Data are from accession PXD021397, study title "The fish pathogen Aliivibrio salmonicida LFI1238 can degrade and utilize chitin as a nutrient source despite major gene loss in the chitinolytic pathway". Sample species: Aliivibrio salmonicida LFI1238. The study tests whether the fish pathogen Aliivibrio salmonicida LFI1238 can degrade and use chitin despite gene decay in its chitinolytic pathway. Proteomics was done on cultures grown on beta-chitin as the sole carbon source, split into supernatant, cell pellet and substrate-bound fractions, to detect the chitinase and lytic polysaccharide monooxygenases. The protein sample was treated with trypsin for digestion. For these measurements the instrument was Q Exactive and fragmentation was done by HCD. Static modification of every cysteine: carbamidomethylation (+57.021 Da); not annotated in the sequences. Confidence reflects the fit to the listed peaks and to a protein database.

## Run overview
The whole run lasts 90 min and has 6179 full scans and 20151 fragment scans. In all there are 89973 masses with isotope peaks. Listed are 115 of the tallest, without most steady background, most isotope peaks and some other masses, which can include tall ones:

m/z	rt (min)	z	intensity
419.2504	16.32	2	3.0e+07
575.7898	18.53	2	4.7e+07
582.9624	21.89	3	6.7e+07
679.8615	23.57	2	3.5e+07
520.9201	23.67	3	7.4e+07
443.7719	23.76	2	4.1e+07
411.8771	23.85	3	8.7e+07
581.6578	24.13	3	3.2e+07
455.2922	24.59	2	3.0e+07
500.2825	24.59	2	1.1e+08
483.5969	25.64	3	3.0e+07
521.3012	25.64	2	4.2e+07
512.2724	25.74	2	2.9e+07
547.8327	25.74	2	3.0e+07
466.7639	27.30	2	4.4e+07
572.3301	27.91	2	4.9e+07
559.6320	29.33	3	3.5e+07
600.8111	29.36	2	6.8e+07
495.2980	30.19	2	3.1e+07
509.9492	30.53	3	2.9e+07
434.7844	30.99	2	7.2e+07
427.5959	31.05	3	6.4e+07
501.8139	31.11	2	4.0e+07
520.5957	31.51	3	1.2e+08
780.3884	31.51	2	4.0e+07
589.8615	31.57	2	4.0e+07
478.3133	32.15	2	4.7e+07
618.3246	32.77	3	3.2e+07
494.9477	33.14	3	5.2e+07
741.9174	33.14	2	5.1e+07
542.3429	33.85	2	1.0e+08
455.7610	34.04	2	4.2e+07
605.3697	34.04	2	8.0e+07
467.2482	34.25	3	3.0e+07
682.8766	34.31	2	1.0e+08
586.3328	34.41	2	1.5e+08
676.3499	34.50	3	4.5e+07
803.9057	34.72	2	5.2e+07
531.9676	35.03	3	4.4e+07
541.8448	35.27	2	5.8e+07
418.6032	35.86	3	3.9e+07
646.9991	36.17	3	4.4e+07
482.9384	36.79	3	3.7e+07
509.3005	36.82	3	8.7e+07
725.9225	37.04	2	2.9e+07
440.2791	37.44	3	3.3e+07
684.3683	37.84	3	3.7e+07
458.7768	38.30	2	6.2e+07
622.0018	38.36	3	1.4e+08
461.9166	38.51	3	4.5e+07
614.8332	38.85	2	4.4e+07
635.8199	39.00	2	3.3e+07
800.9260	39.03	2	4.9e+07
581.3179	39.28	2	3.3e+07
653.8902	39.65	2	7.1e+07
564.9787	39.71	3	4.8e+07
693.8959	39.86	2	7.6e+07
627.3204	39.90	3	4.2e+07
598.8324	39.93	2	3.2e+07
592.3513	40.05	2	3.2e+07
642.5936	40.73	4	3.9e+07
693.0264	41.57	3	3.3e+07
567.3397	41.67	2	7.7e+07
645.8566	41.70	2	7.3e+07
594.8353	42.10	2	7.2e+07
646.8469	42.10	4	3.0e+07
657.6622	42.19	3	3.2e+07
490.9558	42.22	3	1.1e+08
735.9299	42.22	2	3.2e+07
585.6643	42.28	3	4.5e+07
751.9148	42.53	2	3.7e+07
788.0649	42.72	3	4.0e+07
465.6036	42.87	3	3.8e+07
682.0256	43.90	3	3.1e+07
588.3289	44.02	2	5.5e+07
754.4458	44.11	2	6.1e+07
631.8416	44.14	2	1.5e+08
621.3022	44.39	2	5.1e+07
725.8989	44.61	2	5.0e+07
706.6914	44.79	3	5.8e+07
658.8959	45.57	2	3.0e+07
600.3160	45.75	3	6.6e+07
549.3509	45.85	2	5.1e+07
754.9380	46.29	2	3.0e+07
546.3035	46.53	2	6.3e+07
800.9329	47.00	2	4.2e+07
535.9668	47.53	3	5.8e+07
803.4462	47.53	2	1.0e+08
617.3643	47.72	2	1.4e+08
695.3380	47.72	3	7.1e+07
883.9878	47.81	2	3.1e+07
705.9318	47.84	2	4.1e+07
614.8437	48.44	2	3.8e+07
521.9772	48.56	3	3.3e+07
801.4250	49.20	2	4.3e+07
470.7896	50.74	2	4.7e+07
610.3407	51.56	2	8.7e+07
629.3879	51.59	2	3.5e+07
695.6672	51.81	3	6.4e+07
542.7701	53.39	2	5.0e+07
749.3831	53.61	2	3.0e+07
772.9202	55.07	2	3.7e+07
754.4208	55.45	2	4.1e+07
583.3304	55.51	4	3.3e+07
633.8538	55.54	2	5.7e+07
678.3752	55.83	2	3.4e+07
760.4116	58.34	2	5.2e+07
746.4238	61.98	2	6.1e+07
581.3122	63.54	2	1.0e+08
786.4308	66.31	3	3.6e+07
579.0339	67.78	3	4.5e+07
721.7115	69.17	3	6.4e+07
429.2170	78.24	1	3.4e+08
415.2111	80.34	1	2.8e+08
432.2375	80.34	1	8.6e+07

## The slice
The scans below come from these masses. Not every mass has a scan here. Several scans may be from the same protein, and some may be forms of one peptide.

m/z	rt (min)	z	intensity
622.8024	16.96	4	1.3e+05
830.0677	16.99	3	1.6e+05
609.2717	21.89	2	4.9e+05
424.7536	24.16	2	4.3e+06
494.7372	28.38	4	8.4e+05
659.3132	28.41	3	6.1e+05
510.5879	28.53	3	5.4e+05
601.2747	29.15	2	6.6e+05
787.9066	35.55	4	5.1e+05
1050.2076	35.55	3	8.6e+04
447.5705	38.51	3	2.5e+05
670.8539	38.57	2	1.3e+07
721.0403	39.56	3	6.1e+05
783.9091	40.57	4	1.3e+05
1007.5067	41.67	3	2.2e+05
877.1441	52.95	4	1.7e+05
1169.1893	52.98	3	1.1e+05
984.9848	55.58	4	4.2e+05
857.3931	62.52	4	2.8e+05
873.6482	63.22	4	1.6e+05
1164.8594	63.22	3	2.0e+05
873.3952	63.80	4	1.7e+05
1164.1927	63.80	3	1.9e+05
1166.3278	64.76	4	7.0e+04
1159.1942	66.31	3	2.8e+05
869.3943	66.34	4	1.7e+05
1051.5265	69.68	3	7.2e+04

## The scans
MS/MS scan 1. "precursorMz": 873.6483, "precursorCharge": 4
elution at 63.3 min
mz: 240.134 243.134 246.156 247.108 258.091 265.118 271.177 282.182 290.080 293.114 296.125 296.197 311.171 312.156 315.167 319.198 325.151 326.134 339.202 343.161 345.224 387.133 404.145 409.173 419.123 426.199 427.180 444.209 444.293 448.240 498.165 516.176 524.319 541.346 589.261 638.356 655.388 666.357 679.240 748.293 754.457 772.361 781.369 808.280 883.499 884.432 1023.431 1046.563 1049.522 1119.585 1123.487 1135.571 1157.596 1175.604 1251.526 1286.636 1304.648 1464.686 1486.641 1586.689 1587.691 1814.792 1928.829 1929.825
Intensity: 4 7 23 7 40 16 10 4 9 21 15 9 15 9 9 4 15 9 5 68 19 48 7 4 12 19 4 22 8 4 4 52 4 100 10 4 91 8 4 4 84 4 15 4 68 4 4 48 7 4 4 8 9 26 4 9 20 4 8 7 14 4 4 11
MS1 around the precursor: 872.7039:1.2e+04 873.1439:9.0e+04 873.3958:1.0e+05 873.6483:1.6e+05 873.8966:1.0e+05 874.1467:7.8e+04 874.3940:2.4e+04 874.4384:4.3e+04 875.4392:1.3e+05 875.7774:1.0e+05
Best match: NDLTYAENFLHM(+15.99)MFANPCEEYEVNPVVAR via the M+2 peak
How sure: 50%
Competing matches: NDLTYAENFLHMM(+15.99)FANPCEEYEVNPVVAR via the M+2 peak 45%
The fragments leave the site open.
Matched peaks, taking the likeliest candidate:
- y5+, 541.35
- y6+, 655.39
- y7+, 754.46
- y8+, 883.50
- b3+, 343.16
- internal PCEE, 516.18
- internal PCE, 387.13
- y9+, 1046.56
- internal PC, 258.09
- y10+, 1175.60
- y2+, 246.16
- b4+, 444.21
- internal EY, 293.11
- y11+, 1304.65
- y3+, 345.22
- b4-H2O+, 426.20
- internal TY, 265.12
- internal VNP, 311.17
- b3-H2O+, 325.15
- y13++, 781.37
- internal CEE, 419.12
- b16+ 13C, 1929.83
- b5-H2O+, 589.26
- y5++, 271.18
- y10-H2O+, 1157.60
- b3-NH3+, 326.13
- a3+, 315.17
- internal PVV, 296.20
- internal CE, 290.08
- y11-H2O+, 1286.64
- y4+, 444.29
- internal TY-H2O, 247.11
- internal PCEEY, 679.24
- internal PCEEYE, 808.28
- y6-NH3+, 638.36
- b16+, 1928.83
- b4-NH3+, 427.18
- y5-NH3+, 524.32
- b15+, 1814.79
- y12+, 1464.69
- y13-H2O++, 772.36

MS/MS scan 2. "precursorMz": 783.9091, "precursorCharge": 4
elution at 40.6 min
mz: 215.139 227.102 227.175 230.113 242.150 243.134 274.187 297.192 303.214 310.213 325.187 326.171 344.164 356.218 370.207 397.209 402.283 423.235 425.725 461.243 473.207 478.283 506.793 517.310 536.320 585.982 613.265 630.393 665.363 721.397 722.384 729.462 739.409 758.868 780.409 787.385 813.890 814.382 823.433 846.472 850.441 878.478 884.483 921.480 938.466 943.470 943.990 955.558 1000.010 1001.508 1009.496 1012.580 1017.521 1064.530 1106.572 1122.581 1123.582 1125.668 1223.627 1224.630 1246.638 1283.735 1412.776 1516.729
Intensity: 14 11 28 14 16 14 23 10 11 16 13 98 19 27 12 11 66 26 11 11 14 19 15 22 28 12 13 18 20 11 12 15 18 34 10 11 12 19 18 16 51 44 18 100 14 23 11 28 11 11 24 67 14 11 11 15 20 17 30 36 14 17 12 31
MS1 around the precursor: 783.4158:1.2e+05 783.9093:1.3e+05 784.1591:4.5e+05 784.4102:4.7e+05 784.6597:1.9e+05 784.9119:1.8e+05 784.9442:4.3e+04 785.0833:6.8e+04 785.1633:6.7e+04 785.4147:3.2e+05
Best match: ATLHIEGQAPIDMPVM(+15.99)EGTIGPEVIDVRK
How sure: 99%
Competing matches: none
Matched peaks:
- b9+, 921.48
- internal PID, 326.17
- y9+, 1012.58
- y3+, 402.28
- b8+, 850.44
- y16++, 878.48
- y8+, 955.56
- b5+, 536.32
- b4+, 423.24
- y4+, 517.31
- b6+, 665.36
- internal PVM(+15.99), 344.16
- y8++, 478.28
- y5+, 630.39
- y12+, 1283.74
- y10+, 1125.67
- y16-CH4SO++, 846.47
- y6+, 729.46
- y9++, 506.79
- internal TL, 215.14
- b12+, 1246.64
- internal IE, 243.13
- internal PVM(+15.99)E, 473.21
- y16+++, 585.98
- b7+, 722.38
- y13+, 1412.78
- b8++, 425.73
- b9++, 461.24
- internal APID, 397.21
- internal PE, 227.10
- y20++, 1106.57
- y18++, 1001.51
- y2+, 303.21
- y17++, 943.99
- y14++, 780.41
Probable second peptide in the scan: GATITLADSVEGYIR (2+), giving b3+ 230.11, y7+ 823.43, y9+ 1009.50, y10+ 1122.58, y11+ 1223.63

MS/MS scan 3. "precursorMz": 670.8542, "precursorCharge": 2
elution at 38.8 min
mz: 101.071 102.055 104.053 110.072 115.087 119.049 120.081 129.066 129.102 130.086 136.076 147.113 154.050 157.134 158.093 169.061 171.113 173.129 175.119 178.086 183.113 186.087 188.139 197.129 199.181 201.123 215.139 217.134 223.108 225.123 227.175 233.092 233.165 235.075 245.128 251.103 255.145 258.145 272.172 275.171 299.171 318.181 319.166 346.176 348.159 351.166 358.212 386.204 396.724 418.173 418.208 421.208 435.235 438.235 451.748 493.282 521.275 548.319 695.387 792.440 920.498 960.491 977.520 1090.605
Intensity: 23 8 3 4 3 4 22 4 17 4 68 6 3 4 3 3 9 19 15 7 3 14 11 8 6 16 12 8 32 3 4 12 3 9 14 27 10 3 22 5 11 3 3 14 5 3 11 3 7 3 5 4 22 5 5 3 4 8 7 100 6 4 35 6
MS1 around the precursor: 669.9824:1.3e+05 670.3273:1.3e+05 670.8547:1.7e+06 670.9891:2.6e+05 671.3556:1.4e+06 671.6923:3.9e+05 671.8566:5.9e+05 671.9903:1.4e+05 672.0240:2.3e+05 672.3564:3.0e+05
Best match: YSIGQPFIYPR
How sure: 99%
Competing matches: none
Matched peaks:
- y6+, 792.44
- imm. Y, 136.08
- y8+, 977.52
- a2+, 223.11
- b2+, 251.10
- imm. Q, 101.07
- y2+, 272.17
- imm. F, 120.08
- y3+, 435.24
- internal SI-CO, 173.13
- internal SI, 201.12
- y1+, 175.12
- internal GQ, 186.09
- internal PF, 245.13
- b3-H2O+, 346.18
- b2-H2O+, 233.09
- internal IGQ, 299.17
- internal PFI, 358.21
- y2-NH3+, 255.15
- internal IG, 171.11
- y4+, 548.32
- internal PF-CO, 217.13
- y5+, 695.39
- y6++, 396.72
- y9+, 1090.61
- y7+, 920.50
- y3-NH3+, 418.21
- internal PFIY, 521.28
- y8-NH3+, 960.49
- b4+, 421.21
- internal SIG, 258.15
- internal SIGQ, 386.20
- y1-NH3+, 158.09
- internal SI-H2O, 183.11

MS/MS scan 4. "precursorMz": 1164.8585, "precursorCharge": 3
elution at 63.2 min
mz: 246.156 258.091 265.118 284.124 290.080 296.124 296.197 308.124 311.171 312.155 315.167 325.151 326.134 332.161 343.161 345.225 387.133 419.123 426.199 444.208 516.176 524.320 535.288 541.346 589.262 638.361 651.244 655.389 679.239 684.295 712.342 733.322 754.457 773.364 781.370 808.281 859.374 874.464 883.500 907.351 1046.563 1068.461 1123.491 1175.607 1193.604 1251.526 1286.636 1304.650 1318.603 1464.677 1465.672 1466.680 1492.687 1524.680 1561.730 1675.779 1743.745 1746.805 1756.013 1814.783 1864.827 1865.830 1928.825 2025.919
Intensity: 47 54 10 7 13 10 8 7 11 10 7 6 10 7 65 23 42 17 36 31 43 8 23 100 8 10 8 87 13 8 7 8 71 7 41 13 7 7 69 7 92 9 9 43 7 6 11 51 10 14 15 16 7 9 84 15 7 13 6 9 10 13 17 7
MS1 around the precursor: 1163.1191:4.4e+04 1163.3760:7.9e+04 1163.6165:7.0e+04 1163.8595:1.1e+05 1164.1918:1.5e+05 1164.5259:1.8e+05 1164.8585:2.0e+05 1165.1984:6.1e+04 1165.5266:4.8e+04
Best match: NDLTYAENFLHM(+15.99)MFANPCEEYEVNPVVAR via the M+3 peak
How sure: 75%
Competing matches: NDLTYAENFLHMM(+15.99)FANPCEEYEVNPVVAR via the M+3 peak 25%
The fragments leave the site open.
Matched peaks, taking the likeliest candidate:
- y5+, 541.35
- y9+, 1046.56
- y6+, 655.39
- y13+, 1561.73
- y7+, 754.46
- y8+, 883.50
- b3+, 343.16
- internal PC, 258.09
- y11+, 1304.65
- y2+, 246.16
- internal PCEE, 516.18
- y10+, 1175.61
- internal PCE, 387.13
- y13++, 781.37
- b4-H2O+, 426.20
- b4+, 444.21
- y3+, 345.23
- internal CEE, 419.12
- b16+, 1928.83
- y12+ 13C2, 1466.68
- y14+, 1675.78
- y12+ 13C, 1465.67
- y12+, 1464.68
- internal PCEEY, 679.24
- internal PCEEYE, 808.28
- b16-CH4SO+ 13C, 1865.83
- internal CE, 290.08
- y15+, 1746.81
- y11-H2O+, 1286.64
- internal VNP, 311.17
- b16-CH4SO+, 1864.83
- b3-NH3+, 326.13
- y6-NH3+, 638.36
- b11+, 1318.60
- internal TY, 265.12
- b9+, 1068.46
- b15+, 1814.78
- b5-H2O+, 589.26
- y5-NH3+, 524.32
- internal PVV, 296.20
- b12++, 733.32
- b14+, 1743.75
- a3+, 315.17
- b3-H2O+, 325.15

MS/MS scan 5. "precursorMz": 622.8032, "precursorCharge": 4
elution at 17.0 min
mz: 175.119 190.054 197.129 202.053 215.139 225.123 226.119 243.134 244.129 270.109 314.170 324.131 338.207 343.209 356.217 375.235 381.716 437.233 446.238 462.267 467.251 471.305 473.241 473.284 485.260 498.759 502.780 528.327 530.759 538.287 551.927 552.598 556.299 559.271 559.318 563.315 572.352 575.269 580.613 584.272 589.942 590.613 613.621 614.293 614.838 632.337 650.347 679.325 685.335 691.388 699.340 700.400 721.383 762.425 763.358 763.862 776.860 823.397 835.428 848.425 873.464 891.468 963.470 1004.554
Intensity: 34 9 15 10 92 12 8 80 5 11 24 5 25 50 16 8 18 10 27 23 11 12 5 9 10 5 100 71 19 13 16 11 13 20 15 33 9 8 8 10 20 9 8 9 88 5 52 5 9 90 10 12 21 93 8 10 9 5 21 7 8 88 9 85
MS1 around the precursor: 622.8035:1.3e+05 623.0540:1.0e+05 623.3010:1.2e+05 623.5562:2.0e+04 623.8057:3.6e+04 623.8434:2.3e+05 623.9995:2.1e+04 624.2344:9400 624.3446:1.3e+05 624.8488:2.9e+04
Best match: AM(+15.99)DKIFTLHADHEQNASTSTVR
How sure: 90%
Competing matches: none
Matched peaks:
- y6+, 650.35
- y1+, 175.12
- y5+, 563.32
- y4+, 462.27
- y8+, 835.43
- y7+, 721.38
- b15+++, 589.94
- b14+++, 551.93
- b3-CH4SO+, 270.11
- b13++ 13C, 763.86
- y14++, 776.86
- b16+++, 613.62
- y3+, 375.24
- b13++, 763.36
- b7+, 823.40
- y6-H2O+, 632.34
- y9-H2O++, 473.24

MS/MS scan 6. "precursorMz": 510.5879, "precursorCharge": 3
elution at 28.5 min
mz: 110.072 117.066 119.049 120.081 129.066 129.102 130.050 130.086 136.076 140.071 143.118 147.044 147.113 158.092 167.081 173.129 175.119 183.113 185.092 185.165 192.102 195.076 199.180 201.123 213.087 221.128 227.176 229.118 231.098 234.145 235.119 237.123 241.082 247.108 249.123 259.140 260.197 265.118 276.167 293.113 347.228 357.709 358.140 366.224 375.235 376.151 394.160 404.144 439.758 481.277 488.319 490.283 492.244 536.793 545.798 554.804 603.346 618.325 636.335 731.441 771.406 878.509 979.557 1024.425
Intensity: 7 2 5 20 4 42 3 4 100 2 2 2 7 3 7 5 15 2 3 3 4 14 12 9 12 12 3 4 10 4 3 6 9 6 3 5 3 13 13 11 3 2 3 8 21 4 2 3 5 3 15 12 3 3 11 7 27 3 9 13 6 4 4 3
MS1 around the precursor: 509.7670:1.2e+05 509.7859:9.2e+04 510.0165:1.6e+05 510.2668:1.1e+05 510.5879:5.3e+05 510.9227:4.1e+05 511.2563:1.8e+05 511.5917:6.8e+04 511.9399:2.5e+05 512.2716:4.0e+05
Best match: EEYETFKDIVTR
How sure: 99%
Competing matches: none
Matched peaks:
- imm. Y, 136.08
- y5+, 603.35
- y3+, 375.24
- imm. F, 120.08
- y1+, 175.12
- y4+, 488.32
- internal EY-CO, 265.12
- y2+, 276.17
- y6+, 731.44
- y8++, 490.28
- internal TF-CO, 221.13
- internal EY, 293.11
- y9-H2O++, 545.80
- a2+, 231.10
- internal VT, 201.12
- y10++, 636.34
- b2-H2O+, 241.08
- y6++, 366.22
- y9++, 554.80
- y7++, 439.76
- internal VT-CO, 173.13
- y2-NH3+, 259.14
- y7+, 878.51
- y8+, 979.56
- internal DI, 229.12
- y1-NH3+, 158.09
- internal TF, 249.12
- b3-H2O+, 404.14
- internal TFKD, 492.24
- y8-H2O++, 481.28
- b8-H2O+, 1024.43
- internal VT-H2O, 183.11
- y6-NH3++, 357.71
- a3+, 394.16

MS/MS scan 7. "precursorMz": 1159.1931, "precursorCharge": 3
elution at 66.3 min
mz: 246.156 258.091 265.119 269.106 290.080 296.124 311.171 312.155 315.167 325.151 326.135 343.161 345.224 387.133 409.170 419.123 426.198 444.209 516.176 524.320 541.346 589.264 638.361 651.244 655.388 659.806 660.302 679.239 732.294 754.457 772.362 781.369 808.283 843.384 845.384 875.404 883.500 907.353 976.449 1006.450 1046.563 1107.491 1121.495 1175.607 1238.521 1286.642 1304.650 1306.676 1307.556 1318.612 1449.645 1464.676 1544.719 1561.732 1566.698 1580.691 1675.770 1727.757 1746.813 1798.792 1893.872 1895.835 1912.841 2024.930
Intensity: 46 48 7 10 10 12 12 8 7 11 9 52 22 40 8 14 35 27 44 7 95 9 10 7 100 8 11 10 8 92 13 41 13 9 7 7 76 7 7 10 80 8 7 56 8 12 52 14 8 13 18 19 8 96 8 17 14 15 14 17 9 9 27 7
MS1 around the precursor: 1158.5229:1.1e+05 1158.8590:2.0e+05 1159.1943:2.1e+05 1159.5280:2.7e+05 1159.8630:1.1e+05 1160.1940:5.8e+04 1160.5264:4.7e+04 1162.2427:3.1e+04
Best match: NDLTYAENFLHMMFANPCEEYEVNPVVAR via the M+2 peak
How sure: 99%
Competing matches: none
Matched peaks:
- y6+, 655.39
- y13+, 1561.73
- y5+, 541.35
- y7+, 754.46
- y9+, 1046.56
- y8+, 883.50
- y10+, 1175.61
- b3+, 343.16
- y11+, 1304.65
- internal PC, 258.09
- y2+, 246.16
- internal PCEE, 516.18
- y13++, 781.37
- internal PCE, 387.13
- b4-H2O+, 426.20
- b16+, 1912.84
- b4+, 444.21
- y3+, 345.22
- y12+, 1464.68
- b12+, 1449.65
- b15+, 1798.79
- b13+, 1580.69
- b14+, 1727.76
- internal CEE, 419.12
- y14+, 1675.77
- y15+, 1746.81
- y13-H2O++, 772.36
- internal PCEEYE, 808.28
- b11+, 1318.61
- y11-H2O+, 1286.64
- internal VNP, 311.17
- b6-H2O+, 660.30
- b3-H2O+, 325.15
- internal HM, 269.11
- internal PCEEY, 679.24
- internal CE, 290.08
- y6-NH3+, 638.36
- b5-H2O+, 589.26
- b3-NH3+, 326.14
- y16+, 1893.87
- b11++, 659.81
- y13-NH3+, 1544.72
- a3+, 315.17
- y5-NH3+, 524.32
- internal TY, 265.12
- y17+, 2024.93

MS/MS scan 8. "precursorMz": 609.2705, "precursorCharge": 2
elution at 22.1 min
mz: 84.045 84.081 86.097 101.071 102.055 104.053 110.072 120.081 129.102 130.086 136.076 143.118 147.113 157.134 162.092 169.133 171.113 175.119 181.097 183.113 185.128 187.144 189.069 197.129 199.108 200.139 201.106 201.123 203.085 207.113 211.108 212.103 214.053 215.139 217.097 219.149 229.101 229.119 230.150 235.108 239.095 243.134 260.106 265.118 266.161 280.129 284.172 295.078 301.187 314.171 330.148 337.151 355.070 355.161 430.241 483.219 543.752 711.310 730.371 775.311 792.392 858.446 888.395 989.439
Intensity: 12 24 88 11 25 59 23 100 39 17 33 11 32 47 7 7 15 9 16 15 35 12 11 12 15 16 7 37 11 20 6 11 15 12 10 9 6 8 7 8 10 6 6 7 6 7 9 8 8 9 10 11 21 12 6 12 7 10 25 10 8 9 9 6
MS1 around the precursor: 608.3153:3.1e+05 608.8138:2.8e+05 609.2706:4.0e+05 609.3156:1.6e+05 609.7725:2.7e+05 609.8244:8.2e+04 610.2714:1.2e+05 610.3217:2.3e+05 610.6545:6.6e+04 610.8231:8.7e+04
Best match: MPTLSAM(+15.99)CYK
How sure: 99%
Competing matches: none
Matched peaks:
- imm. L/I, 86.10
- imm. M, 104.05
- y1-H2O+, 129.10
- imm. Y, 136.08
- y1+, 147.11
- imm. K-NH3, 84.08
- y1-NH3+, 130.09
- y6+, 775.31
- b3+, 330.15
- y6-CH4SO+, 711.31
- y7+, 888.40
- a2+, 201.11
- y9++, 543.75
- b2+, 229.10
- y8+, 989.44

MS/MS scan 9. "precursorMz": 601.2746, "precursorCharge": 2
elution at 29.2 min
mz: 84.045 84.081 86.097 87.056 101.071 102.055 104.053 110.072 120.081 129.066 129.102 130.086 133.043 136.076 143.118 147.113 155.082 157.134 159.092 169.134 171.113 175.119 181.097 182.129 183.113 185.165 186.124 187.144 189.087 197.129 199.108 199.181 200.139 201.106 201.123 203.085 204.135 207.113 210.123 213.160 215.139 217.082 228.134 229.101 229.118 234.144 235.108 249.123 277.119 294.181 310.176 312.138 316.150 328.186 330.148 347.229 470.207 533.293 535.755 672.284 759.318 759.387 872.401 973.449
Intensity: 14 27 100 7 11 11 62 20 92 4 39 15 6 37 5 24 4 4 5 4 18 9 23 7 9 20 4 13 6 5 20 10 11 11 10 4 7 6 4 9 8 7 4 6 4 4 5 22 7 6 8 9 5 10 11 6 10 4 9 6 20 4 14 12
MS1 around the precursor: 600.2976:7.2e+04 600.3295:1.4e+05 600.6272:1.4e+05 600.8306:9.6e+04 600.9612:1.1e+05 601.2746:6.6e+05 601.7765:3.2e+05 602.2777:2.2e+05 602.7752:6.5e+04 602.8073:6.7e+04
Against scan 8, this peptide measures about 15.99 Da lighter. The peaks in common include scan 8's b2+, b3+ and y1+. Moved by the same mass, divided by the ion's charge: that scan's y6+ to 759.32, y7+ to 872.40, y8+ to 973.45, y9++ to 535.76.
Best match: MPTLSAMCYK
How sure: 99%
Competing matches: none
Matched peaks:
- imm. L/I, 86.10
- imm. M, 104.05
- y1-H2O+, 129.10
- imm. Y, 136.08
- imm. K-NH3, 84.08
- y1+, 147.11
- y6+, 759.32
- y1-NH3+, 130.09
- y7+, 872.40
- y8+, 973.45
- b3+, 330.15
- a2+, 201.11
- y3+, 470.21
- b3-H2O+, 312.14
- y9++, 535.76
- y2+, 310.18
- b2+, 229.10
- y5+, 672.28
- imm. C(cam), 133.04

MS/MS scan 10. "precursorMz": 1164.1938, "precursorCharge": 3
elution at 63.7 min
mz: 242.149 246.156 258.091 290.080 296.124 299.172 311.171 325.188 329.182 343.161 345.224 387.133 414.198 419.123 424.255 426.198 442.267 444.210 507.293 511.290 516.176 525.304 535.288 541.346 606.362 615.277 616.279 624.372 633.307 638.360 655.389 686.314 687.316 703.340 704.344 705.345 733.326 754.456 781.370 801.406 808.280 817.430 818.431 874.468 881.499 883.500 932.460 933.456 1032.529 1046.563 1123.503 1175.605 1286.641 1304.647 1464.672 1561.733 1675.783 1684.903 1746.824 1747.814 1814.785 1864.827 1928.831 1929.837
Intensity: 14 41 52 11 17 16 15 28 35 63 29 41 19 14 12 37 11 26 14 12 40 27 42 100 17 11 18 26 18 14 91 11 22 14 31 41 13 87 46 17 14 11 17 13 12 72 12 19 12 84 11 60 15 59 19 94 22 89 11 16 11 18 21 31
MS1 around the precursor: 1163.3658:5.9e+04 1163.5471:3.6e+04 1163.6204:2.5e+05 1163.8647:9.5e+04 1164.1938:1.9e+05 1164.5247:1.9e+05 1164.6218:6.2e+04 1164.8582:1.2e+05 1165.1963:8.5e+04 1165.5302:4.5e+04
Best match: NDLTYAENFLHM(+15.99)MFANPCEEYEVNPVVAR via the M+1 peak
How sure: 90%
Competing matches: NDLTYAENFLHMM(+15.99)FANPCEEYEVNPVVAR via the M+1 peak 10%
The fragments leave the site open.
Matched peaks, taking the likeliest candidate:
- y5+, 541.35
- y13+, 1561.73
- y6+, 655.39
- y7+, 754.46
- y9+, 1046.56
- y8+, 883.50
- b3+, 343.16
- y10+, 1175.61
- y11+, 1304.65
- internal PC, 258.09
- y13++, 781.37
- internal PCE, 387.13
- y2+, 246.16
- internal PCEE, 516.18
- b4-H2O+, 426.20
- b16+ 13C, 1929.84
- y3+, 345.22
- b4+, 444.21
- y14+, 1675.78
- b16+, 1928.83
- y12+, 1464.67
- b16-CH4SO+, 1864.83
- y15+ 13C, 1747.81
- internal VNP, 311.17
- y11-H2O+, 1286.64
- y6-NH3+, 638.36
- internal PCEEYE, 808.28
- internal CEE, 419.12
- b12++, 733.33
- y15+, 1746.82
- internal CE, 290.08
- b15+, 1814.79

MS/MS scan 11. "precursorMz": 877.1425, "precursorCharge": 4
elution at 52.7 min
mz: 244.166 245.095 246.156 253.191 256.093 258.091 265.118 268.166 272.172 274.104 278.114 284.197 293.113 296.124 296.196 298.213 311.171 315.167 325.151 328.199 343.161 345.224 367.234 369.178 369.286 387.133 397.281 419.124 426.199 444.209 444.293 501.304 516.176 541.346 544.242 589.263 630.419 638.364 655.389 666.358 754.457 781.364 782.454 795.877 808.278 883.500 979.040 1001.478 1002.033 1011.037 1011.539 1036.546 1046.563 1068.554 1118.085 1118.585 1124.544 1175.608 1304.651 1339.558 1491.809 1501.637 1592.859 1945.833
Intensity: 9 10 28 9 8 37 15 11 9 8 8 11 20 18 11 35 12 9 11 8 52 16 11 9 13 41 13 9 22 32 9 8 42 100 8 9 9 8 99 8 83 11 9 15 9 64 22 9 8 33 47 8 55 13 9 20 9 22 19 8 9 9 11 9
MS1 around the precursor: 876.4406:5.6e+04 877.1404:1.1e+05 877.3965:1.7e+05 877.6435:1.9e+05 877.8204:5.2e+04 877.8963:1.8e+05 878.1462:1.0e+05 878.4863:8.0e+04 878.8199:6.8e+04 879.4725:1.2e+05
Best match: NDLTYAENFLHM(+15.99)M(+15.99)FANPCEEYEVNPVVAR
How sure: 90%
Competing matches: none
Matched peaks:
- y5+, 541.35
- y6+, 655.39
- y7+, 754.46
- y8+, 883.50
- y9+, 1046.56
- b3+, 343.16
- internal PCEE, 516.18
- internal PCE, 387.13
- internal PC, 258.09
- b4+, 444.21
- y2+, 246.16
- y10+, 1175.61
- b4-H2O+, 426.20
- internal EY, 293.11
- y11+, 1304.65
- y3+, 345.22
- internal TY, 265.12
- internal VNP, 311.17
- y13++, 781.36
- internal PVVA, 367.23
- internal PVV, 296.20
- b3-H2O+, 325.15
- internal PCEEYE, 808.28
- y4+, 444.29
- a3+, 315.17
- internal CEE, 419.12
- b5-H2O+, 589.26
- y6-NH3+, 638.36
- y6++, 328.20

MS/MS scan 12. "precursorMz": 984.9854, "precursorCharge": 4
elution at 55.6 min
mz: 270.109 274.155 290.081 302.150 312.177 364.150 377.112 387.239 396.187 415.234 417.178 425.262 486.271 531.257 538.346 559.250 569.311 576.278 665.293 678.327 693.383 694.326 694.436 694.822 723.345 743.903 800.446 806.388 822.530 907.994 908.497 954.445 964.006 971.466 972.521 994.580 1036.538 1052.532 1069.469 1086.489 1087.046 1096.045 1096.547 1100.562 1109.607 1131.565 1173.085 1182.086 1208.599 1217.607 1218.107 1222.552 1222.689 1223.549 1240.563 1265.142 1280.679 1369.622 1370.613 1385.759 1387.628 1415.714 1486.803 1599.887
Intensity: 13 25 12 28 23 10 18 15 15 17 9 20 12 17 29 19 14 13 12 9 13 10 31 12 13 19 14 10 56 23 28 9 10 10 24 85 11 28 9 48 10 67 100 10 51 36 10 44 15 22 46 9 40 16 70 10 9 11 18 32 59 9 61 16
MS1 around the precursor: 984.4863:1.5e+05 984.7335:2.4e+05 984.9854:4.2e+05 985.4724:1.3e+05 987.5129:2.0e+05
Best match: LGANGYFTFDPGFLATASCESQITYIDGDKGVLLHR via the M+3 peak
How sure: 99%
Competing matches: none
Matched peaks:
- y19++ 13C, 1096.55
- y9+, 994.58
- b12+, 1240.56
- y19++, 1096.05
- y13+, 1486.80
- b13+, 1387.63
- y7+, 822.53
- y10+, 1109.61
- b10+, 1086.49
- y22++ 13C, 1218.11
- y21++, 1182.09
- y11+, 1222.69
- y20++, 1131.57
- y12+, 1385.76
- y6+, 694.44
- y4+, 538.35
- y16++ 13C, 908.50
- y18++, 1052.53
- internal PGF, 302.15
- y17++, 972.52
- y2+, 312.18
- y16++, 907.99
- y22++, 1217.61
- y3+, 425.26
- y13++, 743.90
- b6-NH3+, 559.25
- internal SCE, 377.11
- b13-NH3+, 1370.61
- internal PGFL, 415.23
- y14+, 1599.89
- b12-H2O+ 13C, 1223.55
- b5-NH3+, 396.19
- y22-H2O++, 1208.60
- y14++, 800.45
- y12++, 693.38
- internal DPG, 270.11
- b7+, 723.35
- b6+, 576.28
- internal PGFLA, 486.27
- internal CE, 290.08
- b13-H2O+, 1369.62
- y21-H2O++, 1173.09
- b8-H2O+, 806.39
- b9+, 971.47
- y19-H2O++, 1087.05
- internal TFD, 364.15
- y17-NH3++, 964.01
- y23-H2O++, 1265.14
- b10-NH3+, 1069.47
- y26-H2O++, 1415.71
- internal FDPG, 417.18
- b12-H2O+, 1222.55

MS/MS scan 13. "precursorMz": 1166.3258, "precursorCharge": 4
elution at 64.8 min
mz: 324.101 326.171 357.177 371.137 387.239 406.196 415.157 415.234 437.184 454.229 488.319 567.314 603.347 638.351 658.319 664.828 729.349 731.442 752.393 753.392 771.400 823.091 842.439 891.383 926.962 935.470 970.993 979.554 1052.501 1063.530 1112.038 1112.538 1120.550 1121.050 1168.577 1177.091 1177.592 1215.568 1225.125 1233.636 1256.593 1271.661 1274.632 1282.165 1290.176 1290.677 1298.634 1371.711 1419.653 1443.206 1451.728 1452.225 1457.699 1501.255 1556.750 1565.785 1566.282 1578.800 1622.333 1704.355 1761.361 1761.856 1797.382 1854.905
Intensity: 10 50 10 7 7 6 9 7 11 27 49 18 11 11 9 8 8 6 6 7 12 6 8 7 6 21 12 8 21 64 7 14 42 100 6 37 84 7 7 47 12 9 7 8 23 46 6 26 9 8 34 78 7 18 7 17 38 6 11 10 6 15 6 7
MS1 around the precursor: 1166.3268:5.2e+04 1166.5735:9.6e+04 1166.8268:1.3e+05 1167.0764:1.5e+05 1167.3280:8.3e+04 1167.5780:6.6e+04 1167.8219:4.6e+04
Relative to scan 6, the neutral mass is about 3132.53 Da heavier. The peaks in common include that scan's y4+, y5+, y6+ and y8+.
Best match: GFPIDQLANNADYLEVCYILLNGQAPSREEYETFKDIVTR
How sure: 99%
Competing matches: none
Matched peaks:
- y19++ 13C, 1121.05
- y20++ 13C, 1177.59
- y24++ 13C, 1452.23
- y18++, 1063.53
- internal PID, 326.17
- y4+, 488.32
- y21++, 1233.64
- y22++ 13C, 1290.68
- y19++, 1120.55
- y26++ 13C, 1566.28
- y20++, 1177.09
- y24++, 1451.73
- internal PIDQ, 454.23
- y23++, 1371.71
- y22++, 1290.18
- y15++, 935.47
- y25++, 1501.26
- internal PIDQL, 567.31
- y26++, 1565.79
- y29++ 13C, 1761.86
- y19-NH3++ 13C, 1112.54
- b7+, 771.40
- b12+, 1256.59
- y16++, 970.99
- internal CYI, 437.18
- internal PIDQLA, 638.35
- y27++, 1622.33
- y5+, 603.35
- internal CY, 324.10
- internal IDQ, 357.18
- y10+, 1271.66
- b13+, 1419.65
- b6+, 658.32
- internal NNAD, 415.16
- y24-NH3++, 1443.21
- b8+, 842.44
- y8+, 979.55
- y21-NH3++, 1225.13
- b4+, 415.23
- b7-H2O+, 753.39
- a4+, 387.24
- y19-NH3++, 1112.04
- y29++, 1761.36
- y15-NH3++, 926.96
- internal YLE, 406.20
- y20-NH3++, 1168.58
- y6+, 731.44

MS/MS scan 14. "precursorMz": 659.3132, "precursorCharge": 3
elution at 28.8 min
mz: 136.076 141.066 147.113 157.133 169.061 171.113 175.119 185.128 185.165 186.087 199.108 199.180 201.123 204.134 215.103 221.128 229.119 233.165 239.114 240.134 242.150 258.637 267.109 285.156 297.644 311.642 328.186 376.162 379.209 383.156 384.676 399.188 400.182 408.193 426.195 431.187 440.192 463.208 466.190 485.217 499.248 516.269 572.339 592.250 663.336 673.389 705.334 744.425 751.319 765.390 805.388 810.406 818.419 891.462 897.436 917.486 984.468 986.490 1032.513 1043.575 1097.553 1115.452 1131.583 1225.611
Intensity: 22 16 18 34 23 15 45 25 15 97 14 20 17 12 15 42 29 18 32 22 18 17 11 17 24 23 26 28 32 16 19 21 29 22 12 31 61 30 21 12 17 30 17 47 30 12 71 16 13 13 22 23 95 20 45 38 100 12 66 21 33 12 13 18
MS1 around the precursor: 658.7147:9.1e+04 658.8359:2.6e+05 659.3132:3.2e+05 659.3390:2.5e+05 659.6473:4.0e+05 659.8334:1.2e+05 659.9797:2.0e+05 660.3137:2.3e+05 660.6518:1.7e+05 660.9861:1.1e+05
Best match: HTM(+15.99)VHEQISSFFHGFR
How sure: 99%
Competing matches: none
Matched peaks:
- y8+, 984.47
- b7++, 440.19
- y7+, 897.44
- y1+, 175.12
- y9+, 1097.55
- y3+, 379.21
- b2+, 239.11
- b7-H2O++, 431.19
- y4+, 516.27
- y5+, 663.34
- b6++, 376.16
- y6+, 810.41
- b5++, 311.64
- y10+, 1225.61
- y4++, 258.64
- b6+, 751.32
- b4+, 485.22

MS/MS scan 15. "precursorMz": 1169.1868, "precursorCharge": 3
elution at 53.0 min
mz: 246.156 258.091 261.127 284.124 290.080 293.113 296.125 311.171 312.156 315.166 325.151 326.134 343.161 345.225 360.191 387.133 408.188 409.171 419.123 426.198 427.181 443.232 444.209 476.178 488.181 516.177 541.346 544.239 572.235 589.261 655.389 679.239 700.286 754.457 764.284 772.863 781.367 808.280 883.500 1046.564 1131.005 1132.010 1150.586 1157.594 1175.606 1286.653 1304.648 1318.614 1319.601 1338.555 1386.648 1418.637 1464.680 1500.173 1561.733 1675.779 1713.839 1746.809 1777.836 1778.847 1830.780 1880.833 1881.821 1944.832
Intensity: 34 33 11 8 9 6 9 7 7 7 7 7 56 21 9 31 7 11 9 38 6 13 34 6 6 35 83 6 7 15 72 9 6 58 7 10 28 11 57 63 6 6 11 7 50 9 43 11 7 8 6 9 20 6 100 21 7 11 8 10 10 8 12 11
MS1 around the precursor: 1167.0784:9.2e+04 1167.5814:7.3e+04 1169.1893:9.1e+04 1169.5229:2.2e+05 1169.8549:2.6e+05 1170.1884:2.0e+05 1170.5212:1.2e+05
The same neutral mass as scan 11, at another charge and at about the same time. Shared peaks include scan 11's y5+, y6+, y7+, y8+, y9+, y10+, y11+ and y13++.
Best match: NDLTYAENFLHM(+15.99)M(+15.99)FANPCEEYEVNPVVAR
How sure: 99%
Competing matches: none
Matched peaks:
- y13+, 1561.73
- y5+, 541.35
- y6+, 655.39
- y9+, 1046.56
- y7+, 754.46
- y8+, 883.50
- b3+, 343.16
- y10+, 1175.61
- y11+, 1304.65
- b4-H2O+, 426.20
- internal PCEE, 516.18
- b4+, 444.21
- y2+, 246.16
- internal PC, 258.09
- internal PCE, 387.13
- y13++, 781.37
- y14+, 1675.78
- y3+, 345.23
- y12+, 1464.68
- b5-H2O+, 589.26
- b16-CH4SO+ 13C, 1881.82
- b11+, 1318.61
- b16+, 1944.83
- y15+, 1746.81
- internal PCEEYE, 808.28
- b15+, 1830.78
- y13-NH3++, 772.86
- internal CEE, 419.12
- internal PCEEY, 679.24
- internal CE, 290.08
- b16-CH4SO+, 1880.83
- b3-NH3+, 326.13
- b3-H2O+, 325.15
- internal VNP, 311.17
- a3+, 315.17
- y10-H2O+, 1157.59
- internal EY, 293.11
- b4-NH3+, 427.18

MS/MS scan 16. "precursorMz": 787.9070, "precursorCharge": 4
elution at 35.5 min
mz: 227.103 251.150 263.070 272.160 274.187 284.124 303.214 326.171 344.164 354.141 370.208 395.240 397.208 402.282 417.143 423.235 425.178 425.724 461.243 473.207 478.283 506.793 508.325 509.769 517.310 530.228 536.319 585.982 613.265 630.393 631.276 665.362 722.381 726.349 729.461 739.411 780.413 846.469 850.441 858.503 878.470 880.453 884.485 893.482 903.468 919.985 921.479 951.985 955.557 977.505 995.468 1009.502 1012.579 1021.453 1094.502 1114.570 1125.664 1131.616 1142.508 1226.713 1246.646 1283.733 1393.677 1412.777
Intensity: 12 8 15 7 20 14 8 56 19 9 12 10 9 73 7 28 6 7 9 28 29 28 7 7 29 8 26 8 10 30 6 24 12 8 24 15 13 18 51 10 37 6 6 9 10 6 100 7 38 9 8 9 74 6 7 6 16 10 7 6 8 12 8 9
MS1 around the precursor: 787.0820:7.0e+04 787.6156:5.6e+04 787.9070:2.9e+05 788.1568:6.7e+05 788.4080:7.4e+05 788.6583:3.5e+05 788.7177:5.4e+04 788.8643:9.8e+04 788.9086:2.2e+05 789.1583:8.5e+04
Compared with scan 2, the neutral mass is about 15.99 Da heavier. Recurring here: scan 2's y9+, y9++, y10+, y12+, y13+, y14++, y16++ and y16+++. Moved by the same mass, divided by the ion's charge: scan 2's y17++ to 951.99, y18++ to 1009.50, y20++ to 1114.57.
Best match: ATLHIEGQAPIDM(+15.99)PVM(+15.99)EGTIGPEVIDVRK
How sure: 99%
Competing matches: none
Matched peaks:
- b9+, 921.48
- y9+, 1012.58
- y3+, 402.28
- internal PID, 326.17
- b8+, 850.44
- y8+, 955.56
- y16++, 878.47
- y5+, 630.39
- y8++, 478.28
- y4+, 517.31
- y9++, 506.79
- internal PIDM(+15.99), 473.21
- b4+, 423.24
- b5+, 536.32
- b6+, 665.36
- y6+, 729.46
- internal M(+15.99)PV, 344.16
- y16-CH4SO++, 846.47
- y10+, 1125.66
- internal DM(+15.99), 263.07
- internal GPE, 284.12
- y14++, 780.41
- y12+, 1283.73
- b7+, 722.38
- internal PE, 227.10
- b9-H2O+, 903.47
- a4+, 395.24
- b11+, 1131.62
- y7+, 858.50
- internal APID, 397.21
- y18++, 1009.50
- b9++, 461.24
- y18-CH4SO++, 977.51
- a9+, 893.48
- y13+, 1412.78
- b12+, 1246.65
- y16+++, 585.98
- internal LH, 251.15
- b13+, 1393.68
- internal PVM(+15.99)EG, 530.23
- y2+, 303.21
- b8++, 425.72
- internal GTI, 272.16
- b10++, 509.77
- y17++, 951.99
- a5+, 508.33
- internal PVM(+15.99)EGT, 631.28
- y17-CH4SO++, 919.99
- y11+, 1226.71
- y20++, 1114.57

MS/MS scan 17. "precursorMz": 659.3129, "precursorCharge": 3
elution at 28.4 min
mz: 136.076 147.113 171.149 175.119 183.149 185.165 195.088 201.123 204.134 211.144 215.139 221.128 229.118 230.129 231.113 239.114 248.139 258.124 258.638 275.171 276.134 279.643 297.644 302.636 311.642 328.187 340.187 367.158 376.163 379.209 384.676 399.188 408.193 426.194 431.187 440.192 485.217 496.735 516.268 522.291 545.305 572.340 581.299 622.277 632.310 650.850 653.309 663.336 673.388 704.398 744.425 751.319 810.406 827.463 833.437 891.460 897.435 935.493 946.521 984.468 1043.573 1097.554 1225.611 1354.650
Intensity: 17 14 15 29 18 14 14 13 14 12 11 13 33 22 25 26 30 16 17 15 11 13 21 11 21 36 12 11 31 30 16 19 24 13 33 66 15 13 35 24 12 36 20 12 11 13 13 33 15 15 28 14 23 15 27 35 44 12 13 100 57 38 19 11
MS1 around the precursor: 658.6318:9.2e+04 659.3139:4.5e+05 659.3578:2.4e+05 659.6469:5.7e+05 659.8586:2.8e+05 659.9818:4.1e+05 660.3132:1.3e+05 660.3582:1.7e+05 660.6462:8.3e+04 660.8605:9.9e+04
Same precursor as scan 14 and at about the same time. Shared peaks include that scan's y4+, y4++, y5+, y6+, y7+, y8+, y9+ and y10+.
Best match: HTM(+15.99)VHEQISSFFHGFR
How sure: 99%
Competing matches: none
Matched peaks:
- y8+, 984.47
- b7++, 440.19
- y7+, 897.44
- y9+, 1097.55
- y4+, 516.27
- y5+, 663.34
- b7-H2O++, 431.19
- b6++, 376.16
- y3+, 379.21
- y1+, 175.12
- b2+, 239.11
- y6+, 810.41
- b5++, 311.64
- y10+, 1225.61
- y4++, 258.64
- b4+, 485.22
- b6+, 751.32
- internal HG, 195.09
- precursor-H2O+++, 653.31
- internal IS, 201.12
- b8++, 496.74
- b5+, 622.28
- b6-H2O++, 367.16
- y11+, 1354.65
- b5-H2O++, 302.64
Probable second peptide in the scan: QFPLESTQAGLK (2+), giving y1+ 147.11, b2+ 276.13, y7+ 704.40, y8+ 833.44, y9+ 946.52, y10+ 1043.57

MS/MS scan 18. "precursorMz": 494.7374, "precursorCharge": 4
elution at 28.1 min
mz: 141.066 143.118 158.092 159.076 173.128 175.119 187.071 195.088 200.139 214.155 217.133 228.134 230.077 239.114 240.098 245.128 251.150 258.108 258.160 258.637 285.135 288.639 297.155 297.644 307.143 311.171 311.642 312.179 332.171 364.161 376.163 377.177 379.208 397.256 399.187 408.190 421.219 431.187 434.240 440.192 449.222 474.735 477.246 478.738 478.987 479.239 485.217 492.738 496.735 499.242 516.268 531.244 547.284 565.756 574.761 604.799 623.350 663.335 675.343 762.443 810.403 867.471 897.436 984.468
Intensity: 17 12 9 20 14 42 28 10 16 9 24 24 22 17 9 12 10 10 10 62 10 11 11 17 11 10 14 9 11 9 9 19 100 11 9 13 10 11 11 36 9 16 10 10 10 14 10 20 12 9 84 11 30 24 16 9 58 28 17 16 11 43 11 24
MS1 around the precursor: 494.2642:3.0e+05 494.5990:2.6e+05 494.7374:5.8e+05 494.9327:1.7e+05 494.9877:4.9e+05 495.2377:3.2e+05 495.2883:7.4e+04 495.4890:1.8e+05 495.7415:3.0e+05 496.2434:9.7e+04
The same neutral mass as scan 14, in a different charge state. Shared peaks include scan 14's y1+, y3+, y4+, y4++, y5+, y6+, y7+ and y8+.
Best match: HTM(+15.99)VHEQISSFFHGFR
How sure: 99%
Competing matches: none
Matched peaks:
- y3+, 379.21
- y4+, 516.27
- y4++, 258.64
- y1+, 175.12
- b7++, 440.19
- y5+, 663.34
- y8+, 984.47
- y8++, 492.74
- b2+, 239.11
- b10-H2O++, 574.76
- precursor-CH4SO++++ 13C2, 479.24
- b5++, 311.64
- b8++, 496.74
- y7+, 897.44
- y5++, 332.17
- b7-H2O++, 431.19
- y6+, 810.40
- b9-H2O++, 531.24
- precursor-CH4SO++++, 478.74
- b4-CH4SO+, 421.22
- precursor-CH4SO++++ 13C, 478.99
- internal HG, 195.09
- internal EQ, 258.11
- internal FH, 285.14
- b4+, 485.22
- internal EQ-H2O, 240.10
- y1-NH3+, 158.09
- y10-NH3++, 604.80
- y7++, 449.22
- y4-NH3+, 499.24
- b6++, 376.16

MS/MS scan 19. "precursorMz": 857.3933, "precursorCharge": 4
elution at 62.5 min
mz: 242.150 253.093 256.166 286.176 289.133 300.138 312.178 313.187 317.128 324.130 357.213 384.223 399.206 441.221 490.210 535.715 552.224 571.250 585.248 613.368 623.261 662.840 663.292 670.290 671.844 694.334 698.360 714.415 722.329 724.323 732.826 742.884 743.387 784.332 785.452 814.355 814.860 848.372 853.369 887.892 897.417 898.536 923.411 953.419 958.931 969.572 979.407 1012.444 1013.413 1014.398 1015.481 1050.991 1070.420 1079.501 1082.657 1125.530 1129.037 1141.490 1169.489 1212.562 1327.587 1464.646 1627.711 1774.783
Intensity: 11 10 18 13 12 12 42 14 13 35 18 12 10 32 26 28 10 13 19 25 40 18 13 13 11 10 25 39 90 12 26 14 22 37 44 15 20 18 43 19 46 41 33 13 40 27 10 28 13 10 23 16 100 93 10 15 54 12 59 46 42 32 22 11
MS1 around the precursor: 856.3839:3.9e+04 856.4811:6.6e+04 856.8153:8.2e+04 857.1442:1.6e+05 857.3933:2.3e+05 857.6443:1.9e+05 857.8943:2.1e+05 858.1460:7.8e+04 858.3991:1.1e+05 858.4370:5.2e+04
Best match: DAHPMAVMCGVVGALAAFYHDSLDINNDEHR via the M+1 peak
How sure: 99%
Competing matches: none
Matched peaks:
- b10+, 1070.42
- y19++, 1079.50
- b7+, 722.33
- b11+, 1169.49
- y20++, 1129.04
- y7+, 897.42
- y10+, 1212.56
- b8+, 853.37
- y2+, 312.18
- y11+, 1327.59
- y16++, 958.93
- b6+, 623.26
- y6+, 784.33
- b3+, 324.13
- y15++, 923.41
- y12+, 1464.65
- y3+, 441.22
- b10++, 535.72
- y8+, 1012.44
- y12++, 732.83
- y17++, 1015.48
- y13+, 1627.71
- y13++ 13C, 814.86
- y14++, 887.89
- b11++, 585.25
- internal GVV, 256.17
- y18++, 1050.99
- y13++, 814.36
- y9+, 1125.53
- internal GVVG, 313.19
- internal CGV, 317.13
- y5+, 670.29
- b13++, 663.29
- internal PMA, 300.14
- a11+, 1141.49
- internal GAL, 242.15
- y14+, 1774.78
- b5+, 552.22
- internal PMAV, 399.21
- internal HD, 253.09
- a7+, 694.33

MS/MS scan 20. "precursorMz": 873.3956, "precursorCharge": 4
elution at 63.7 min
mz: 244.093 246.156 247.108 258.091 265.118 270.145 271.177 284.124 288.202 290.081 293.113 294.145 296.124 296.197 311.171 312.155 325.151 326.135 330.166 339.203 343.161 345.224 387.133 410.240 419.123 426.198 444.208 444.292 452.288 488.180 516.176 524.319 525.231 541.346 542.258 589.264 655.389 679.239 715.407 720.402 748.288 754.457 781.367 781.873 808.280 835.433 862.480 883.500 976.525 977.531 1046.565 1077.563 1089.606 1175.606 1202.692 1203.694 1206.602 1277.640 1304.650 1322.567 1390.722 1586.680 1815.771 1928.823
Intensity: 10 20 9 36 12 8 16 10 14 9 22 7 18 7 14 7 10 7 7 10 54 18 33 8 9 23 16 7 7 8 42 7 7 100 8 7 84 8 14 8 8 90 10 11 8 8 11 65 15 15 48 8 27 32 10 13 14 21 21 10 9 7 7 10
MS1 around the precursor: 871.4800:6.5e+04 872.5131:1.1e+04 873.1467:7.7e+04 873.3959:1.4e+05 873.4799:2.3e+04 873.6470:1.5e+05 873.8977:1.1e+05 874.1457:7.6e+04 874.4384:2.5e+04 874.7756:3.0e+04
Best match: NDLTYAENFLHM(+15.99)MFANPCEEYEVNPVVAR via the M+1 peak
How sure: 45%
Competing matches: NDLTYAENFLHMM(+15.99)FANPCEEYEVNPVVAR via the M+1 peak 40%; none of these 15%
The fragments leave the site open.
Matched peaks, taking the likeliest candidate:
- y5+, 541.35
- y7+, 754.46
- y6+, 655.39
- y8+, 883.50
- b3+, 343.16
- y9+, 1046.57
- internal PCEE, 516.18
- internal PC, 258.09
- internal PCE, 387.13
- y10+, 1175.61
- b4-H2O+, 426.20
- internal EY, 293.11
- y11+, 1304.65
- y2+, 246.16
- y3+, 345.22
- y5++, 271.18
- b4+, 444.21
- internal VNP, 311.17
- internal TY, 265.12
- y13++ 13C, 781.87
- b3-H2O+, 325.15
- b16+, 1928.82
- y13++, 781.37
- internal EN, 244.09
- internal CEE, 419.12
- internal TY-H2O, 247.11
- internal CE, 290.08
- internal PCEEYE, 808.28
- internal PCEEY, 679.24
- internal VNPV, 410.24
- b3-NH3+, 326.14
- b5-H2O+, 589.26
- internal PVV, 296.20
- y4+, 444.29
- internal DLT, 330.17
- y5-NH3+, 524.32
- internal DLT-H2O, 312.16

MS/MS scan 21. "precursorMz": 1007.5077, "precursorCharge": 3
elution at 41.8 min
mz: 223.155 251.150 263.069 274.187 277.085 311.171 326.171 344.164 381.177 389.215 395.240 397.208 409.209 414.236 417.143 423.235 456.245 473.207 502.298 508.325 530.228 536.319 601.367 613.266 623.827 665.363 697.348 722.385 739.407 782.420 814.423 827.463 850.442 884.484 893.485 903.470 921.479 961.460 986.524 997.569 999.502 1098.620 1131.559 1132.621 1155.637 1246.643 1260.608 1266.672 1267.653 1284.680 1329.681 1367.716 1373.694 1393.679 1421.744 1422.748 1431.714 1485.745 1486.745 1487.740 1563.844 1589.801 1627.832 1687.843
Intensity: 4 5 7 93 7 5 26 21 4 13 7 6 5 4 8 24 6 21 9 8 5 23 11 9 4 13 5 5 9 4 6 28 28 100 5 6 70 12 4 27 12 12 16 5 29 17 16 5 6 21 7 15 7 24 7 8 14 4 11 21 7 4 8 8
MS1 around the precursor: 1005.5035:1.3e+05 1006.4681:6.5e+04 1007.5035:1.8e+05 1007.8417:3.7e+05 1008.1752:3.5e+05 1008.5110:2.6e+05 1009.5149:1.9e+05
Against scan 2, this peptide measures about 112.11 Da lighter. Shared peaks include scan 2's b4+, b5+, b6+, b7+, b8+, b9+ and b12+.
Best match: ATLHIEGQAPIDM(+15.99)PVM(+15.99)EGTIGPEVIDVR
How sure: 99%
Competing matches: none
Matched peaks:
- y8+, 884.48
- y2+, 274.19
- b9+, 921.48
- y11+, 1155.64
- b8+, 850.44
- y7+, 827.46
- y9+, 997.57
- internal PID, 326.17
- b13+, 1393.68
- b4+, 423.24
- b5+, 536.32
- internal PIDM(+15.99), 473.21
- y12+, 1284.68
- internal M(+15.99)PV, 344.16
- b12+, 1246.64
- y13-CH4SO+, 1367.72
- y13+, 1431.71
- b6+, 665.36
- y3+, 389.22
- y10+, 1098.62
- y5+, 601.37
- y4+, 502.30
- a5+, 508.33
- y15+, 1627.83
- internal M(+15.99)E, 277.09
- a4+, 395.24
- b13-CH4SO+, 1329.68
- internal DM(+15.99), 263.07
- y15-CH4SO+, 1563.84
- b9-H2O+, 903.47
- internal APID, 397.21
- y15++, 814.42
- y12-NH3+, 1267.65
- internal LH, 251.15
- b7+, 722.39
- b13++, 697.35
- internal PVM(+15.99)EG, 530.23
- a9+, 893.49
- y12-H2O+, 1266.67
- internal LH-CO, 223.16
- b15+, 1589.80
- y15-CH4SO++, 782.42
- y7++, 414.24
- b12++, 623.83

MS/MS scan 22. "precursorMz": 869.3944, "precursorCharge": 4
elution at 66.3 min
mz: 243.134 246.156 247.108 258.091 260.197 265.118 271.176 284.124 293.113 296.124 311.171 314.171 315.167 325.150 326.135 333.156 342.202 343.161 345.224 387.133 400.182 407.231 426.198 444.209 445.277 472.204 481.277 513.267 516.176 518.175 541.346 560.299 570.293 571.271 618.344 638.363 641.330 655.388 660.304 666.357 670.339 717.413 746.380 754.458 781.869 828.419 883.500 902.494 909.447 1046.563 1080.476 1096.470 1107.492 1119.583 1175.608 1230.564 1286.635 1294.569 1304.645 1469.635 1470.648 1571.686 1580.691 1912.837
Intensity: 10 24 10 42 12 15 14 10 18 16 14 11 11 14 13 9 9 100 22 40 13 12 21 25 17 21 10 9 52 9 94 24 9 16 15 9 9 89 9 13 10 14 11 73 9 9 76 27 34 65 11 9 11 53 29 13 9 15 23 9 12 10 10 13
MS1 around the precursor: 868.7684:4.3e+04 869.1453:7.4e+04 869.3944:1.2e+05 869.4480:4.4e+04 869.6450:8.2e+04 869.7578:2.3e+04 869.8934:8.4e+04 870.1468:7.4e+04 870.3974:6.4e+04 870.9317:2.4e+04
Best match: NDLTYAENFLHMMFANPCEEYEVNPVVAR via the M+1 peak
How sure: 70%
Competing matches: NDLTYAENFLHMMFAN(+0.98)PCEEYEVNPVVAR 15%; none of these 15%
A deamidated peptide is hard to tell from a heavier isotope of the unmodified one.
Matched peaks, taking the likeliest candidate:
- b3+, 343.16
- y5+, 541.35
- y6+, 655.39
- y8+, 883.50
- y7+, 754.46
- y9+, 1046.56
- internal PCEE, 516.18
- internal PC, 258.09
- internal PCE, 387.13
- y10+, 1175.61
- b4+, 444.21
- y2+, 246.16
- y11+, 1304.65
- y3+, 345.22
- b4-H2O+, 426.20
- internal EY, 293.11
- internal TY, 265.12
- b3-H2O+, 325.15
- y5++, 271.18
- internal VNP, 311.17
- b3-NH3+, 326.14
- b16+, 1912.84
- a3+, 315.17
- internal TY-H2O, 247.11
- b13+, 1580.69
- b6-H2O+, 660.30
- internal FAN, 333.16
- y6-NH3+, 638.36
- y11-H2O+, 1286.64

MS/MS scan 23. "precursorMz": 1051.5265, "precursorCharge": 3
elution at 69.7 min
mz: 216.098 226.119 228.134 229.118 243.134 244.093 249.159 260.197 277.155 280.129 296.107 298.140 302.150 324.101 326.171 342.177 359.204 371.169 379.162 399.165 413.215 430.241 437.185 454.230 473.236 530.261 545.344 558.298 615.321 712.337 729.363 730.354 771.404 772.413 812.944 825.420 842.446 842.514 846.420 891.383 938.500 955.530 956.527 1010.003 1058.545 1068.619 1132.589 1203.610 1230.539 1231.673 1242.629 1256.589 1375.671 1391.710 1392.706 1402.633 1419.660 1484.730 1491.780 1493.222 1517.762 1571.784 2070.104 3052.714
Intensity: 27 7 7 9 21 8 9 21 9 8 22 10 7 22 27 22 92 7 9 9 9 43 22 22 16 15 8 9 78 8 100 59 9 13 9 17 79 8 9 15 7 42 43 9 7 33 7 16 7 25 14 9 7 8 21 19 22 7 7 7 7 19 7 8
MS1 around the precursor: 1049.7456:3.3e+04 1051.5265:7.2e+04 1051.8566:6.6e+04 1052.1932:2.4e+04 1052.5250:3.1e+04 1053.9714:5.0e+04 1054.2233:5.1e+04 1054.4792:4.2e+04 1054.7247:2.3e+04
Best match: GFPIDQLANNADYLEVCYILLNGQAPSR via the M+1 peak
How sure: 99%
Competing matches: none
Matched peaks:
- y7+, 729.36
- y3+, 359.20
- b8+, 842.45
- y6+, 615.32
- y4+, 430.24
- y9+ 13C, 956.53
- y9+, 955.53
- y10+, 1068.62
- internal PID, 326.17
- internal DQ-CO, 216.10
- y11+, 1231.67
- y3-NH3+, 342.18
- internal PIDQ, 454.23
- internal CYI, 437.19
- b13+, 1419.66
- internal CY, 324.10
- internal CY-CO, 296.11
- y12+ 13C, 1392.71
- internal LE, 243.13
- b13-NH3+, 1402.63
- b8-NH3+, 825.42
- internal FPID, 473.24
- b5+, 530.26
- b7+ 13C, 772.41
- b12+, 1256.59
- internal YL, 277.16
- b7+, 771.40
- internal ID, 229.12
- y5+, 558.30
- y4-NH3+, 413.22
- internal YL-CO, 249.16
- y7-NH3+, 712.34
- internal DQ, 244.09
- y12+, 1391.71
- b3+, 302.15
- internal LN, 228.13
- y9-NH3+, 938.50
- internal ANNA, 371.17

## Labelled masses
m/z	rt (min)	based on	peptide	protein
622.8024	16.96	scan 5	AM(+15.99)DKIFTLHADHEQNASTSTVR	gltA
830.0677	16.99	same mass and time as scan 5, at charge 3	AM(+15.99)DKIFTLHADHEQNASTSTVR	gltA
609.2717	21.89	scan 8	MPTLSAM(+15.99)CYK	gltA
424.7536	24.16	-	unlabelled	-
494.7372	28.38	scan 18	HTM(+15.99)VHEQISSFFHGFR	gltA
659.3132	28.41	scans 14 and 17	HTM(+15.99)VHEQISSFFHGFR	gltA
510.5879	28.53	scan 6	EEYETFKDIVTR	gltA
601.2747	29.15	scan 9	MPTLSAMCYK	gltA
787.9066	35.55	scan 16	ATLHIEGQAPIDM(+15.99)PVM(+15.99)EGTIGPEVIDVRK	gltA
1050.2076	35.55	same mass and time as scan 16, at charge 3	ATLHIEGQAPIDM(+15.99)PVM(+15.99)EGTIGPEVIDVRK	gltA
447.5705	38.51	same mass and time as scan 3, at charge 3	YSIGQPFIYPR	gltA
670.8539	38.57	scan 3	YSIGQPFIYPR	gltA
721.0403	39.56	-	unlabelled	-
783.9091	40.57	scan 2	ATLHIEGQAPIDMPVM(+15.99)EGTIGPEVIDVRK	gltA
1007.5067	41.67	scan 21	ATLHIEGQAPIDM(+15.99)PVM(+15.99)EGTIGPEVIDVR	gltA
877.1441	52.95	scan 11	NDLTYAENFLHM(+15.99)M(+15.99)FANPCEEYEVNPVVAR	gltA
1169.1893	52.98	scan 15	NDLTYAENFLHM(+15.99)M(+15.99)FANPCEEYEVNPVVAR	gltA
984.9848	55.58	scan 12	LGANGYFTFDPGFLATASCESQITYIDGDKGVLLHR via the M+3 peak	gltA
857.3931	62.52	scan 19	DAHPMAVMCGVVGALAAFYHDSLDINNDEHR via the M+1 peak	gltA
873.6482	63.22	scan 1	NDLTYAENFLHM(+15.99)MFANPCEEYEVNPVVAR via the M+2 peak (site uncertain)	gltA
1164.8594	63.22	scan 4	NDLTYAENFLHM(+15.99)MFANPCEEYEVNPVVAR via the M+3 peak (site uncertain)	gltA
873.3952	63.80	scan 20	NDLTYAENFLHM(+15.99)MFANPCEEYEVNPVVAR via the M+1 peak (site uncertain)	gltA
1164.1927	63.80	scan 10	NDLTYAENFLHM(+15.99)MFANPCEEYEVNPVVAR via the M+1 peak (site uncertain)	gltA
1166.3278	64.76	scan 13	GFPIDQLANNADYLEVCYILLNGQAPSREEYETFKDIVTR	gltA
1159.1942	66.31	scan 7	NDLTYAENFLHMMFANPCEEYEVNPVVAR via the M+2 peak	gltA
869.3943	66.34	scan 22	NDLTYAENFLHMMFANPCEEYEVNPVVAR via the M+1 peak (uncertain)	gltA
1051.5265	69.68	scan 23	GFPIDQLANNADYLEVCYILLNGQAPSR via the M+1 peak	gltA

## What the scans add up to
- Scans 1, 2, 3, 4, 5, 6, 7, 8, 9, 10, 11, 12, 13, 14, 15, 16, 17, 18, 19, 20, 21, 22 and 23: 12 peptides of Citrate synthase (gltA, B6EHU9). These scans cover residues 6-126, 128-158 and 169-240 of its 429 residues.